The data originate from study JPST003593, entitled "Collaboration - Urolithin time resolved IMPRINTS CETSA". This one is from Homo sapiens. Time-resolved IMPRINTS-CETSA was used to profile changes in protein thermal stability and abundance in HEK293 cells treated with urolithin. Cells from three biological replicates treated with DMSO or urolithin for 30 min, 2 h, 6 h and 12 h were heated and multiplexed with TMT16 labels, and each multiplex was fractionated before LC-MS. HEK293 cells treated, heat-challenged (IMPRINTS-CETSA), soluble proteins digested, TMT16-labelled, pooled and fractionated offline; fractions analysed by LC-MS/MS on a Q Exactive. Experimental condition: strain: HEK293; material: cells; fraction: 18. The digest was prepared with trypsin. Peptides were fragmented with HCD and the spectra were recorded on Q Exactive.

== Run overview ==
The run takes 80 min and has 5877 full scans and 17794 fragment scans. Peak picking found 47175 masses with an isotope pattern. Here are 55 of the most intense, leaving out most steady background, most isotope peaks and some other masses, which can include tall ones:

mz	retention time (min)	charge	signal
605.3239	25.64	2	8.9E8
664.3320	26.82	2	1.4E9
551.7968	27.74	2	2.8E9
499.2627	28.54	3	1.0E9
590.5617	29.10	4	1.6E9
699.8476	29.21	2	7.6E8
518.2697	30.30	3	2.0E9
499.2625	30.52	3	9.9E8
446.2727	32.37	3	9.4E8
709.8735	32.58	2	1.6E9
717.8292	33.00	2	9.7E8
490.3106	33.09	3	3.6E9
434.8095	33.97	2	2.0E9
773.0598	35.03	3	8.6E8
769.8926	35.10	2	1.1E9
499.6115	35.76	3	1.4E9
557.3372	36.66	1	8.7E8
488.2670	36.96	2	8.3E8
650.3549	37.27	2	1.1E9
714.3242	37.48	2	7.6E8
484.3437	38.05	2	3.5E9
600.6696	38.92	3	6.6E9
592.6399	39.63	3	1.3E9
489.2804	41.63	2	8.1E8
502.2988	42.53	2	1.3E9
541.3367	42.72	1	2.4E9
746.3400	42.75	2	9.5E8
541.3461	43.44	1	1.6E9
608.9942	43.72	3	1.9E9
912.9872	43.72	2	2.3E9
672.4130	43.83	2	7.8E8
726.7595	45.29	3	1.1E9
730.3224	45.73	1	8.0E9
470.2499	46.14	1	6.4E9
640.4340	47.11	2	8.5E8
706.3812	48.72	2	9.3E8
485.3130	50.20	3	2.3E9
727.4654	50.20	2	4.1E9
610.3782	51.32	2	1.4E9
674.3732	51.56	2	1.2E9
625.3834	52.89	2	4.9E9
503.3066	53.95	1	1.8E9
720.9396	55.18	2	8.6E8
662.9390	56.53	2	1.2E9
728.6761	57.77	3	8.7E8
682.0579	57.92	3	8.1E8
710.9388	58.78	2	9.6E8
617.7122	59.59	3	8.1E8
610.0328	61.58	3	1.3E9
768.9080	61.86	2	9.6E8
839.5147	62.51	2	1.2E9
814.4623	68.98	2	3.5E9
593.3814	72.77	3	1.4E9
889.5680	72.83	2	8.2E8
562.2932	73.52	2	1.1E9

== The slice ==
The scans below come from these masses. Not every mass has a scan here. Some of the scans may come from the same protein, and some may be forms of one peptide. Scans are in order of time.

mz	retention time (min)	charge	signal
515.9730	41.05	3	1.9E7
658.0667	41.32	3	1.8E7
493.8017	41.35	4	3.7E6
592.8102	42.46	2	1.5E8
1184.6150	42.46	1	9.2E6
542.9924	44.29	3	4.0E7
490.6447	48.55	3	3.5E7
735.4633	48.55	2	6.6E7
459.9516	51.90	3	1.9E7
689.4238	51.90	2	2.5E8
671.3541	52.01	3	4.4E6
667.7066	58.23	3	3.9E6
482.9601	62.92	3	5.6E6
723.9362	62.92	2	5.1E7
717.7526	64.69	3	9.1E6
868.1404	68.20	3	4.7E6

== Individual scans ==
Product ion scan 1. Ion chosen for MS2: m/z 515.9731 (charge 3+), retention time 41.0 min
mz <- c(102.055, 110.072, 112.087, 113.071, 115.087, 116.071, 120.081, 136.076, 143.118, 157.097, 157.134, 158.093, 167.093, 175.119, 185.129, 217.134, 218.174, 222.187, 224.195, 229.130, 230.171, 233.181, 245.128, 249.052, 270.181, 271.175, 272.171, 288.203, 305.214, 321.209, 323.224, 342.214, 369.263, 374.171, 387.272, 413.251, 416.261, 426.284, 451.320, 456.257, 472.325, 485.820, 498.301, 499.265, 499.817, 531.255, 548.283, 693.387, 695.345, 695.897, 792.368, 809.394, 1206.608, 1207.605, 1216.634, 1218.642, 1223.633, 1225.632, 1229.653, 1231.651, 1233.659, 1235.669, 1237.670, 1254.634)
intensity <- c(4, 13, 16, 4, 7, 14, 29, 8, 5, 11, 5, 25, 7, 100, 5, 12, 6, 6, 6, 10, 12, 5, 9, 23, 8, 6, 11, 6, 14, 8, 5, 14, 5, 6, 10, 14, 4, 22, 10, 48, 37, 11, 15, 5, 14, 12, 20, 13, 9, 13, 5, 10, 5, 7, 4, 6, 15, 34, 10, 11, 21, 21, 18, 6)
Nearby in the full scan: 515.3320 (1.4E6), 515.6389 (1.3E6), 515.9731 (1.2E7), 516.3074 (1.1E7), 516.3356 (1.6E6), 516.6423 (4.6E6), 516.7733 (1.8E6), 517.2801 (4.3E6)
Fragment ions: 175.119: y1 +R; 548.283: y4 +PFE; 695.345: y5 +F; 809.394: y6 +N; 369.263: b1(2+) +(+304.21)-K(+304.21); 426.284: b2(2+) +N; 499.817: b3(2+) +F; 158.093: y1-17; 531.255: y4-17; 792.368: y6-17; 374.171: internal PFE; 102.055: imm E; 112.087: imm R-17; 120.081: imm F; 305.214: whole tag
Best match: (+304.21)-K(+304.21)NFPFER
Probability: 0.95
From: U5 small nuclear ribonucleoprotein 200 kDa helicase (SNRNP200, O75643)

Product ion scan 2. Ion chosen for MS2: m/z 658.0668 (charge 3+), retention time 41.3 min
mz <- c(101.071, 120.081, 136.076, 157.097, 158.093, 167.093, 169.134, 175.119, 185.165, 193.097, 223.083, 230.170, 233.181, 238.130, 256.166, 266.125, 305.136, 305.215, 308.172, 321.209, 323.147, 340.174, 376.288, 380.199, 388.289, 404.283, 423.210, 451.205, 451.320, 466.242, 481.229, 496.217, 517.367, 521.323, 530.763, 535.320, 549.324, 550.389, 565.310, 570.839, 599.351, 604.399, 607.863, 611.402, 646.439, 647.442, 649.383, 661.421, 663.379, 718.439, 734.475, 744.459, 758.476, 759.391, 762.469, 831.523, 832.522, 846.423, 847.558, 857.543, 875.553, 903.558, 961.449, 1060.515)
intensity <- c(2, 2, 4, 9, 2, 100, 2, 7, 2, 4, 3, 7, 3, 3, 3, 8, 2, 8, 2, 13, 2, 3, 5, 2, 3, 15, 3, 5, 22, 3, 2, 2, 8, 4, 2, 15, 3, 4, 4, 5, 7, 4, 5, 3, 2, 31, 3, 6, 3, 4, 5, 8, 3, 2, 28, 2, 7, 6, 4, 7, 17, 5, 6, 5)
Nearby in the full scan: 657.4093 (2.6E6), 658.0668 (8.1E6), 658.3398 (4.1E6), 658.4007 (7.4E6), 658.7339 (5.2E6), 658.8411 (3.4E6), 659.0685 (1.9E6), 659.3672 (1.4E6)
Fragment ions: 451.320: y1 +K(+304.21); 550.389: y2 +V; 647.442: y3 +P; 832.522: y5 +GQ; 903.558: y6 +A; 549.324: y7(2+) +H(+57.02); 404.283: b1 +(+304.21)-V; 517.367: b2 +L; 604.399: b3 +S; 661.421: b4 +G; 762.469: b5 +T; 875.553: b6 +I; 535.320: b7(2+) +H(+57.02); 570.839: b8(2+) +A; 599.351: b9(2+) +G; 663.379: b10(2+) +Q; 758.476: y4-17; 744.459: b5-18; 857.543: b6-18; 376.288: a1; 734.475: a5; 847.558: a6; 238.130: internal H(+57.02)A-28; 266.125: internal H(+57.02)A; 308.172: internal IH(+57.02); 323.147: internal H(+57.02)AG; 451.205: internal H(+57.02)AGQ; 466.242: internal GTIH(+57.02); 101.071: imm Q; 305.215: whole tag
Best match: (+304.21)-VLSGTIH(+57.02)AGQPVK(+304.21)
Probability: 0.90
From: 116 kDa U5 small nuclear ribonucleoprotein component (EFTUD2, Q15029)

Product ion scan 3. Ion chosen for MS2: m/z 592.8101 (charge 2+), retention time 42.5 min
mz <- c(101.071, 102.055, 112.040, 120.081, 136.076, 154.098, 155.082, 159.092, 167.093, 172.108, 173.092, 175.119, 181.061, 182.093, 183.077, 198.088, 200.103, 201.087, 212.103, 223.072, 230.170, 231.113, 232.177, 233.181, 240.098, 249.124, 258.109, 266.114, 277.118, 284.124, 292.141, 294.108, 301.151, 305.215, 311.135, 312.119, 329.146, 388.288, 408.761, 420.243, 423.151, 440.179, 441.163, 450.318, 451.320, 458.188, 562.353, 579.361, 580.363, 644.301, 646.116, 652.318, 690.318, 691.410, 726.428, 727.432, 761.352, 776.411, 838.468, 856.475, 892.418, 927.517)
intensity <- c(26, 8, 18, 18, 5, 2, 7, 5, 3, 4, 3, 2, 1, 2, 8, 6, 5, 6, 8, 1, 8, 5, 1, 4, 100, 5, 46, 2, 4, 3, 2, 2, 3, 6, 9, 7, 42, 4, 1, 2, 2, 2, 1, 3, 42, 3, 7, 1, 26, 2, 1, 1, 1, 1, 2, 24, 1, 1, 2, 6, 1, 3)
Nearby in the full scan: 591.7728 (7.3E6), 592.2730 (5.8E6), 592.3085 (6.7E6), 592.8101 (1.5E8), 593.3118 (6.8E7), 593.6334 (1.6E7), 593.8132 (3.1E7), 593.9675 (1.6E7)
Fragment ions: 451.320: y1 +K(+304.21); 580.363: y2 +E; 727.432: y3 +F; 856.475: y4 +E; 927.517: y5 +A; 258.109: b2 +(+42.01)-SQ; 329.146: b3 +A; 458.188: b4 +E; 562.353: y2-18; 838.468: y4-18; 240.098: b2-18; 311.135: b3-18; 312.119: b3-17; 440.179: b4-18; 441.163: b4-17; 102.055: a1; 301.151: a3; 172.108: internal QA-28; 173.092: internal AE-28; 183.077: internal AE-18; 200.103: internal QA; 201.087: internal AE; 249.124: internal EF-28; 277.118: internal EF; 101.071: imm Q; 120.081: imm F; 305.215: whole tag
Best match: (+42.01)-SQAEFEK(+304.21)
Probability: 0.99
From: Acyl-CoA-binding protein (DBI, P07108)

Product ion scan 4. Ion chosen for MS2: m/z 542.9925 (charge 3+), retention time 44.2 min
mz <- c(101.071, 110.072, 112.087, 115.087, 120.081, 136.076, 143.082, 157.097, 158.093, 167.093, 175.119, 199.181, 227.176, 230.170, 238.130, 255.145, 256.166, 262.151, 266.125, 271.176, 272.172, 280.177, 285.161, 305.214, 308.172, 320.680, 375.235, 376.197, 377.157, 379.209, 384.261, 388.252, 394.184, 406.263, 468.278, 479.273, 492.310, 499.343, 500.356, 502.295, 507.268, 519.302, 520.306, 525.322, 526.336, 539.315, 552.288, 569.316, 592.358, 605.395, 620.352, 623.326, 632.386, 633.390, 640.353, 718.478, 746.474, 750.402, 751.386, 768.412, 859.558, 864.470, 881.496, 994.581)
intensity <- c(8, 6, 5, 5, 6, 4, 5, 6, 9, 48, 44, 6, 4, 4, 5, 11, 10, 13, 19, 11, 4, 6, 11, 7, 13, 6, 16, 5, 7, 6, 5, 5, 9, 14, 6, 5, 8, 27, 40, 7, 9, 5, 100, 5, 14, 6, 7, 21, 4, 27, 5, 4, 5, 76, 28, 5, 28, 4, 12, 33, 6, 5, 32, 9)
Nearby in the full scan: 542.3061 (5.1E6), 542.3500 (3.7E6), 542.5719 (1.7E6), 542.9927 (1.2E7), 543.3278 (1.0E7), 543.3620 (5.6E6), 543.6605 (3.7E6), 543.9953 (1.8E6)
Fragment ions: 175.119: y1 +R; 262.151: y2 +S; 375.235: y3 +L; 569.316: y4 +H(+57.02); 285.161: y4(2+); 640.353: y5 +A; 320.680: y5(2+); 768.412: y6 +Q; 881.496: y7 +L; 994.581: y8 +L; 406.263: b1 +(+304.21)-T; 520.306: b2 +N; 633.390: b3 +L; 746.474: b4 +L; 859.558: b5 +L; 158.093: y1-17; 552.288: y4-17; 623.326: y5-17; 750.402: y6-18; 751.386: y6-17; 376.197: y6-17(2+); 864.470: y7-17; 502.295: b2-18; 492.310: a2; 605.395: a3; 718.478: a4; 199.181: internal LL-28; 227.176: internal LL; 238.130: internal AH(+57.02)-28; 266.125: internal AH(+57.02); 280.177: internal H(+57.02)L-28; 308.172: internal H(+57.02)L; 379.209: internal AH(+57.02)L; 394.184: internal QAH(+57.02); 507.268: internal LQAH(+57.02); 101.071: imm Q; 110.072: imm H; 112.087: imm R-17; 305.214: whole tag
Best match: (+304.21)-TNLLLQAH(+57.02)LSR
Probability: 0.90
From: U5 small nuclear ribonucleoprotein 200 kDa helicase (SNRNP200, O75643)

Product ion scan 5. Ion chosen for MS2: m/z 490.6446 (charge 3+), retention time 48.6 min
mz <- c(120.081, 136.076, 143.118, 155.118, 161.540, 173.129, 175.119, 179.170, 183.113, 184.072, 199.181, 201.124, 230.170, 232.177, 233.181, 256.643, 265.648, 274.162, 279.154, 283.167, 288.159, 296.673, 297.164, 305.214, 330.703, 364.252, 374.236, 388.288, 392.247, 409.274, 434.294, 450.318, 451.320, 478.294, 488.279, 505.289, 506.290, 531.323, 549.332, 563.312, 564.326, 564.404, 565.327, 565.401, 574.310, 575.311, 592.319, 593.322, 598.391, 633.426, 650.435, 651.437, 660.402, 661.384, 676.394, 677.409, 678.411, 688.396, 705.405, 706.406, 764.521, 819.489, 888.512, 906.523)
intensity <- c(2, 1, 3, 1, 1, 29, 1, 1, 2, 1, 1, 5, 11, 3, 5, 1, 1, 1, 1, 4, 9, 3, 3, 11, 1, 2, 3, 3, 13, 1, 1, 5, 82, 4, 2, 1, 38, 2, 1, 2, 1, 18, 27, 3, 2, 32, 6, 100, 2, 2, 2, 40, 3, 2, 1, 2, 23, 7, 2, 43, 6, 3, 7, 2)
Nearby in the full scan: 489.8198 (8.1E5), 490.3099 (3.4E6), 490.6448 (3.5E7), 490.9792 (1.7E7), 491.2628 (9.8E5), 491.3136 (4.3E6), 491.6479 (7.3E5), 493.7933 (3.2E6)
Fragment ions: 451.320: y1 +K(+304.21); 564.404: y2 +I; 651.437: y3 +S; 764.521: y4 +I; 392.247: b1 +(+304.21)-S; 506.290: b2 +N; 593.322: b3 +S; 706.406: b4 +L; 819.489: b5 +I; 906.523: b6 +S; 434.294: y1-17; 633.426: y3-18; 488.279: b2-18; 575.311: b3-18; 688.396: b4-18; 888.512: b6-18; 364.252: a1; 478.294: a2; 565.327: a3; 678.411: a4; 173.129: internal SL-28; 183.113: internal SL-18; 201.124: internal SL; 305.214: whole tag
Best match: (+304.21)-SNSLISIK(+304.21)
Probability: 0.99
From: U5 small nuclear ribonucleoprotein 200 kDa helicase (SNRNP200, O75643)

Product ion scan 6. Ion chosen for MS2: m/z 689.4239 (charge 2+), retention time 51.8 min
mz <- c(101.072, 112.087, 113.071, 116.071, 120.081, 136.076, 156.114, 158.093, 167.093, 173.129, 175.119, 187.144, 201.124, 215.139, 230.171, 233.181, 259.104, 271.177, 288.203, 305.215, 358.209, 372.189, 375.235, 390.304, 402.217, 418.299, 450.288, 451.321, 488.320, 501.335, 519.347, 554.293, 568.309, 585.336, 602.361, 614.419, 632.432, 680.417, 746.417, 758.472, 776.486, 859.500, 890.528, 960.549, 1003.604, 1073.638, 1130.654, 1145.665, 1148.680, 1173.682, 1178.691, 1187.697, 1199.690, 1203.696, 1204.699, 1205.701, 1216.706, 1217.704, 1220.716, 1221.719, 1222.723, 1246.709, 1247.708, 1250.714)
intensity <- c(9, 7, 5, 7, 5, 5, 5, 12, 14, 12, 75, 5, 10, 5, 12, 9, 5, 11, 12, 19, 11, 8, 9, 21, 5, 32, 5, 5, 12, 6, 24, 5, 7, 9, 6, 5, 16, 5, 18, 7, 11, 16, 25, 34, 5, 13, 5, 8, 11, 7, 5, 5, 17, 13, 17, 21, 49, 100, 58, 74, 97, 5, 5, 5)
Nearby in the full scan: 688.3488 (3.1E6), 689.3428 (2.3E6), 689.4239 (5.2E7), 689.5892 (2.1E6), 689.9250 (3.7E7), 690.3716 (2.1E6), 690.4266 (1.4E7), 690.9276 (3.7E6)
Fragment ions: 175.119: y1 +R; 288.203: y2 +I; 375.235: y3 +S; 488.320: y4 +L; 602.361: y5 +N; 746.417: y7 +GS; 859.500: y8 +I; 960.549: y9 +T; 418.299: b1 +(+304.21)-L; 519.347: b2 +T; 632.432: b3 +I; 776.486: b5 +GS; 890.528: b6 +N; 1003.604: b7 +L; 158.093: y1-17; 271.177: y2-17; 358.209: y3-17; 585.336: y5-17; 501.335: b2-18; 614.419: b3-18; 758.472: b5-18; 390.304: a1; 680.417: parent-18(2+); 259.104: internal GSN; 372.189: internal IGSN; 112.087: imm R-17; 305.215: whole tag
Best match: (+304.21)-LTIGSNLSIR
Probability: 0.99
From: X-ray repair cross-complementing protein 5 (XRCC5, P13010)

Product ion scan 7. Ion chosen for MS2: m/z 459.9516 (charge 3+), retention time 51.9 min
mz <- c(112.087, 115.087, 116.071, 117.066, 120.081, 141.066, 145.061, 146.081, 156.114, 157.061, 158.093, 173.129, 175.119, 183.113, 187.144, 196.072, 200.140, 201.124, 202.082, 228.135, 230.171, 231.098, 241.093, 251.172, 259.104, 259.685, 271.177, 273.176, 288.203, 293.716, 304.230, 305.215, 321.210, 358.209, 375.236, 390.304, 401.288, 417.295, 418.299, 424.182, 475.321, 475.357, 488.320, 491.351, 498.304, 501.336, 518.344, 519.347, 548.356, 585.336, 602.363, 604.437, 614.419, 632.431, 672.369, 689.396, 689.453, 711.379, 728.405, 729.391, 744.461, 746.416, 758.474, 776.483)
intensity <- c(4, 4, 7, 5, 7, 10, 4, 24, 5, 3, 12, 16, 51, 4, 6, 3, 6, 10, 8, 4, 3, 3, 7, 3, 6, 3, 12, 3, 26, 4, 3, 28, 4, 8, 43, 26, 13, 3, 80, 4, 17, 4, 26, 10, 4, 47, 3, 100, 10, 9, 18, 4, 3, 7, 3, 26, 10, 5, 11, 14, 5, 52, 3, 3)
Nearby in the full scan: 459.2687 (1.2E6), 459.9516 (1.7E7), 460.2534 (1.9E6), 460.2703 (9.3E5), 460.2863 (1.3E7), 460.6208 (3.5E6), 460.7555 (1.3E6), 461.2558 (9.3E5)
The same neutral mass as scan 6, at another charge and at about the same time. Shared peaks include that scan's b3, b5, y1, y2, y3, y4, y5 and y7.
Fragment ions: 175.119: y1 +R; 288.203: y2 +I; 375.236: y3 +S; 488.320: y4 +L; 602.363: y5 +N; 689.396: y6 +S; 746.416: y7 +G; 418.299: b1 +(+304.21)-L; 519.347: b2 +T; 632.431: b3 +I; 689.453: b4 +G; 776.483: b5 +S; 158.093: y1-17; 271.177: y2-17; 358.209: y3-17; 585.336: y5-17; 672.369: y6-17; 728.405: y7-18; 729.391: y7-17; 501.336: b2-18; 614.419: b3-18; 758.474: b5-18; 390.304: a1; 491.351: a2; 604.437: a3; 117.066: internal GS-28; 145.061: internal GS; 173.129: internal LS-28; 183.113: internal LS-18; 200.140: internal NL-28; 201.124: internal LS; 202.082: internal SN; 228.135: internal NL; 241.093: internal GSN-18; 259.104: internal GSN; 112.087: imm R-17; 305.215: whole tag
Best match: (+304.21)-LTIGSNLSIR
Probability: 0.99
From: X-ray repair cross-complementing protein 5 (XRCC5, P13010)

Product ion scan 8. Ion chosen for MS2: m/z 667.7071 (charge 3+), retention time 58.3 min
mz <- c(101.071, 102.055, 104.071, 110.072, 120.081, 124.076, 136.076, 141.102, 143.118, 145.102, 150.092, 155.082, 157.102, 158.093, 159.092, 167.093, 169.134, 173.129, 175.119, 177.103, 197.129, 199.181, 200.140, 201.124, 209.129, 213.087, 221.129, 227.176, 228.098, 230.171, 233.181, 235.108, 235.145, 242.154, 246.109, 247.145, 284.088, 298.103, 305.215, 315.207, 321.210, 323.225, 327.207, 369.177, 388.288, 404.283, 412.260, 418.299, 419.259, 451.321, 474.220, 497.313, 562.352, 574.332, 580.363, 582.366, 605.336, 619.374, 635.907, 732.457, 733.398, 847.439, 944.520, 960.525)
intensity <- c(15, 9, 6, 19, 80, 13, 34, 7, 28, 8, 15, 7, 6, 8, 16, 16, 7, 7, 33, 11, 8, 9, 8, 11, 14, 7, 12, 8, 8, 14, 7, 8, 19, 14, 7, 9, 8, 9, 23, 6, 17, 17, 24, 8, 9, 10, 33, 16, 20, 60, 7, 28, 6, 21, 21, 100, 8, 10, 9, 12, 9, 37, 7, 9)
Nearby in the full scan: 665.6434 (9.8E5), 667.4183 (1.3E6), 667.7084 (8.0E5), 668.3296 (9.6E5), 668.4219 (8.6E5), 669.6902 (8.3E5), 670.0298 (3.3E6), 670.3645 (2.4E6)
Fragment ions: 451.321: y1 +K(+304.21); 580.363: y2 +E; 419.259: b1 +(+304.21)-N; 605.336: b2 +W; 733.398: b3 +Q; 847.439: b5 +GG; 960.525: b6 +I; 562.352: y2-18; 101.071: imm Q; 102.055: imm E; 120.081: imm F; 159.092: imm W; 305.215: whole tag
Best match: (+304.21)-NWQGGILSGGFEK(+304.21)
Probability: 0.99
From: Pyruvate dehydrogenase phosphatase regulatory subunit, mitochondrial (PDPR, Q8NCN5)

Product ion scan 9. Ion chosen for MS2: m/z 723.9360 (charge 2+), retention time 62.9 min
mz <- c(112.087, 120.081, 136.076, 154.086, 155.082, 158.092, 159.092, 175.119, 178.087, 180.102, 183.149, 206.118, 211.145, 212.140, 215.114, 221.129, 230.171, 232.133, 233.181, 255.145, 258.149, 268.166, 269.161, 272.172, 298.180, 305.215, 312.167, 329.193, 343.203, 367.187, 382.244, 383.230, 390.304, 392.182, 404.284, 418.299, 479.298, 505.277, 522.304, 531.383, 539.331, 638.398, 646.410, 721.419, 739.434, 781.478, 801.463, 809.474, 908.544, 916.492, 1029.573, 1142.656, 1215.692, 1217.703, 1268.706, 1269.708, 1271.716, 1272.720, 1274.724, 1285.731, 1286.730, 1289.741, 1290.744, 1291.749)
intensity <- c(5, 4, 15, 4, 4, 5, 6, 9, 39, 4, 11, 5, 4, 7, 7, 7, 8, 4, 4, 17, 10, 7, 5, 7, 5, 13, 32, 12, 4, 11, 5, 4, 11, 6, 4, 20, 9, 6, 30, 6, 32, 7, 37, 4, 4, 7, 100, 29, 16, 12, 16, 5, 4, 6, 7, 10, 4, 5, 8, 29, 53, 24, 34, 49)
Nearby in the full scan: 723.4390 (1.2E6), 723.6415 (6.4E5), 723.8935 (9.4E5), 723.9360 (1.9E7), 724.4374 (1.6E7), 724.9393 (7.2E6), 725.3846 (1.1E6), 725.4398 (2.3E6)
Fragment ions: 175.119: y1 +R; 272.172: y2 +P; 329.193: y3 +G; 539.331: y5 +PI; 638.398: y6 +V; 801.463: y7 +Y; 916.492: y8 +D; 1029.573: y9 +L; 418.299: b1 +(+304.21)-L; 531.383: b2 +L; 646.410: b3 +D; 809.474: b4 +Y; 908.544: b5 +V; 158.092: y1-17; 255.145: y2-17; 312.167: y3-17; 522.304: y5-17; 390.304: a1; 781.478: a4; 155.082: internal GP; 183.149: internal PI-28; 211.145: internal PI; 268.166: internal PIG; 392.182: internal LDY; 112.087: imm R-17; 136.076: imm Y; 305.215: whole tag
Best match: (+304.21)-LLDYVPIGPR
Probability: 0.99
From: Vesicle-fusing ATPase (NSF, P46459)

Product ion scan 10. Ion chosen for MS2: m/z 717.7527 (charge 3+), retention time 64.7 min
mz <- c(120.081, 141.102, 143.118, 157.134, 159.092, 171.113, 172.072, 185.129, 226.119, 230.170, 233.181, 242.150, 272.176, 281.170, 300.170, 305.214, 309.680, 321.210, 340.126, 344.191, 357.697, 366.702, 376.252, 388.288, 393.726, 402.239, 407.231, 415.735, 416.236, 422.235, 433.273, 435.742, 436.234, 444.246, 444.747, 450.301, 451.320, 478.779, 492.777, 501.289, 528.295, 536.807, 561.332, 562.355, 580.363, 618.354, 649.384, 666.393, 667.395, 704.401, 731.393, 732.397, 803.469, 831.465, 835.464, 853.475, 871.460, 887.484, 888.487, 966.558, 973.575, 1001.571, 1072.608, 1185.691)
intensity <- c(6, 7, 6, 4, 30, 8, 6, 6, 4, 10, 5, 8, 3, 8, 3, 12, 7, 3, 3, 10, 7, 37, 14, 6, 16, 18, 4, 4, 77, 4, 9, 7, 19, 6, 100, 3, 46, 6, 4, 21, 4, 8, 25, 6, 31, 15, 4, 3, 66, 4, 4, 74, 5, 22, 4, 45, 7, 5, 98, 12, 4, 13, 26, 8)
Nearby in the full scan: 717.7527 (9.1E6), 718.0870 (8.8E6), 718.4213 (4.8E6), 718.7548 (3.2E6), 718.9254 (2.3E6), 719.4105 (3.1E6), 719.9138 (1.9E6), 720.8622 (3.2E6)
Fragment ions: 451.320: y1 +K(+304.21); 580.363: y2 +E; 667.395: y3 +S; 853.475: y4 +W; 966.558: y5 +L; 376.252: b1 +(+304.21)-A; 433.273: b2 +G; 561.332: b3 +Q; 618.354: b4 +G; 732.397: b5 +N; 831.465: b6 +V; 888.487: b7 +G; 1001.571: b8 +L; 1072.608: b9 +A; 1185.691: b10 +L; 562.355: y2-18; 649.384: y3-18; 835.464: y4-18; 871.460: b7-17; 704.401: a5; 803.469: a6; 973.575: a8; 143.118: internal GL-28; 157.134: internal LA-28; 171.113: internal GL; 172.072: internal GN; 185.129: internal LA; 242.150: internal GLA; 272.176: internal LW-28; 300.170: internal LW; 159.092: imm W; 305.214: whole tag
Best match: (+304.21)-AGQGNVGLALLWSEK(+304.21)
Probability: 0.99
From: Iron-sulfur cluster assembly factor IBA57, mitochondrial (IBA57, Q5T440)

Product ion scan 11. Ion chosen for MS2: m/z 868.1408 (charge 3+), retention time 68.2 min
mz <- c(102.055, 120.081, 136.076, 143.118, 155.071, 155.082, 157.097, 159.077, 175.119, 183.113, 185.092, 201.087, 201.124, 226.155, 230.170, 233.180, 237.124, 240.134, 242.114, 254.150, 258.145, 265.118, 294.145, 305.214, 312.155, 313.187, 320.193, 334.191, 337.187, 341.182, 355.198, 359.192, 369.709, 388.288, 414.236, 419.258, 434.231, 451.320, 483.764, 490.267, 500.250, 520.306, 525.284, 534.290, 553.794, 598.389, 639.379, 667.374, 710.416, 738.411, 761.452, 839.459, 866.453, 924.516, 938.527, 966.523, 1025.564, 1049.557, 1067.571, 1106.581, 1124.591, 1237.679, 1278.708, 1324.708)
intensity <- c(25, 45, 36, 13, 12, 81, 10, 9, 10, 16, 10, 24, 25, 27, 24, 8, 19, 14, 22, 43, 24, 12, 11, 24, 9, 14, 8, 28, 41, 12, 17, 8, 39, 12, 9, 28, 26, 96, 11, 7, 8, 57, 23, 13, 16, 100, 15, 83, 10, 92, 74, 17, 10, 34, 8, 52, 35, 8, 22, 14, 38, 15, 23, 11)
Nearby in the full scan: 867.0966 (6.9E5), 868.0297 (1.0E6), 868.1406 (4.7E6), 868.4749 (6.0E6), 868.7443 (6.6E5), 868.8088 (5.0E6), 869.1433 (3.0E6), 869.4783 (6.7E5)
Fragment ions: 451.320: y1 +K(+304.21); 598.389: y2 +F; 761.452: y3 +Y; 924.516: y4 +Y; 1025.564: y5 +T; 1278.708: y8 +PGV; 419.258: b1 +(+304.21)-N; 520.306: b2 +T; 667.374: b3 +F; 738.411: b4 +A; 966.523: b6 +EV; 1067.571: b7 +T; 1124.591: b8 +G; 1237.679: b9 +L; 1324.708: b10 +S; 1049.557: b7-18; 1106.581: b8-18; 639.379: a3; 710.416: a4; 938.527: a6; 155.082: internal PG; 157.097: internal GV; 159.077: internal TG; 183.113: internal VT-18; 185.092: internal SP; 201.087: internal AE; 201.124: internal VT; 237.124: internal TY-28; 240.134: internal VTG-18; 242.114: internal SPG; 254.150: internal PGV; 258.145: internal VTG; 265.118: internal TY; 341.182: internal SPGV; 355.198: internal GLSP; 359.192: internal TGLS; 102.055: imm E; 120.081: imm F; 136.076: imm Y; 305.214: whole tag
Best match: (+304.21)-NTFAEVTGLSPGVTYYFK(+304.21)
Probability: 0.99
From: Fibronectin (FN1, P02751)

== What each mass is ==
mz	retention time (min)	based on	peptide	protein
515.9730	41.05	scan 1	(+304.21)-K(+304.21)NFPFER	SNRNP200
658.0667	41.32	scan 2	(+304.21)-VLSGTIH(+57.02)AGQPVK(+304.21)	EFTUD2
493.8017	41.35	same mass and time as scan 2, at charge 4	(+304.21)-VLSGTIH(+57.02)AGQPVK(+304.21)	EFTUD2
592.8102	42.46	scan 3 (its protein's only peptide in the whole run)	(+42.01)-SQAEFEK(+304.21)	DBI (rests on one peptide)
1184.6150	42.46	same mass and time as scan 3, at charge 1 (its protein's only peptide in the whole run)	(+42.01)-SQAEFEK(+304.21)	DBI (rests on one peptide)
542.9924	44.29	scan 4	(+304.21)-TNLLLQAH(+57.02)LSR	SNRNP200
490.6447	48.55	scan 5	(+304.21)-SNSLISIK(+304.21)	SNRNP200
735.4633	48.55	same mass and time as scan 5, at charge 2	(+304.21)-SNSLISIK(+304.21)	SNRNP200
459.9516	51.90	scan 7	(+304.21)-LTIGSNLSIR	XRCC5
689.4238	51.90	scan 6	(+304.21)-LTIGSNLSIR	XRCC5
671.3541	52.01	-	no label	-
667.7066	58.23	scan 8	(+304.21)-NWQGGILSGGFEK(+304.21)	PDPR
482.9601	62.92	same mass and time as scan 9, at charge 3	(+304.21)-LLDYVPIGPR	NSF
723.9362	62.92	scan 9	(+304.21)-LLDYVPIGPR	NSF
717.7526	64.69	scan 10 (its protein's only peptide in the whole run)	(+304.21)-AGQGNVGLALLWSEK(+304.21)	IBA57 (rests on one peptide)
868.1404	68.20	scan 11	(+304.21)-NTFAEVTGLSPGVTYYFK(+304.21)	FN1

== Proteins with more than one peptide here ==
- Scans 1, 4 and 5: 3 peptides of U5 small nuclear ribonucleoprotein 200 kDa helicase (SNRNP200, O75643). These scans cover residues 1146-1152, 1891-1901 and 2073-2080 of its 2136 residues.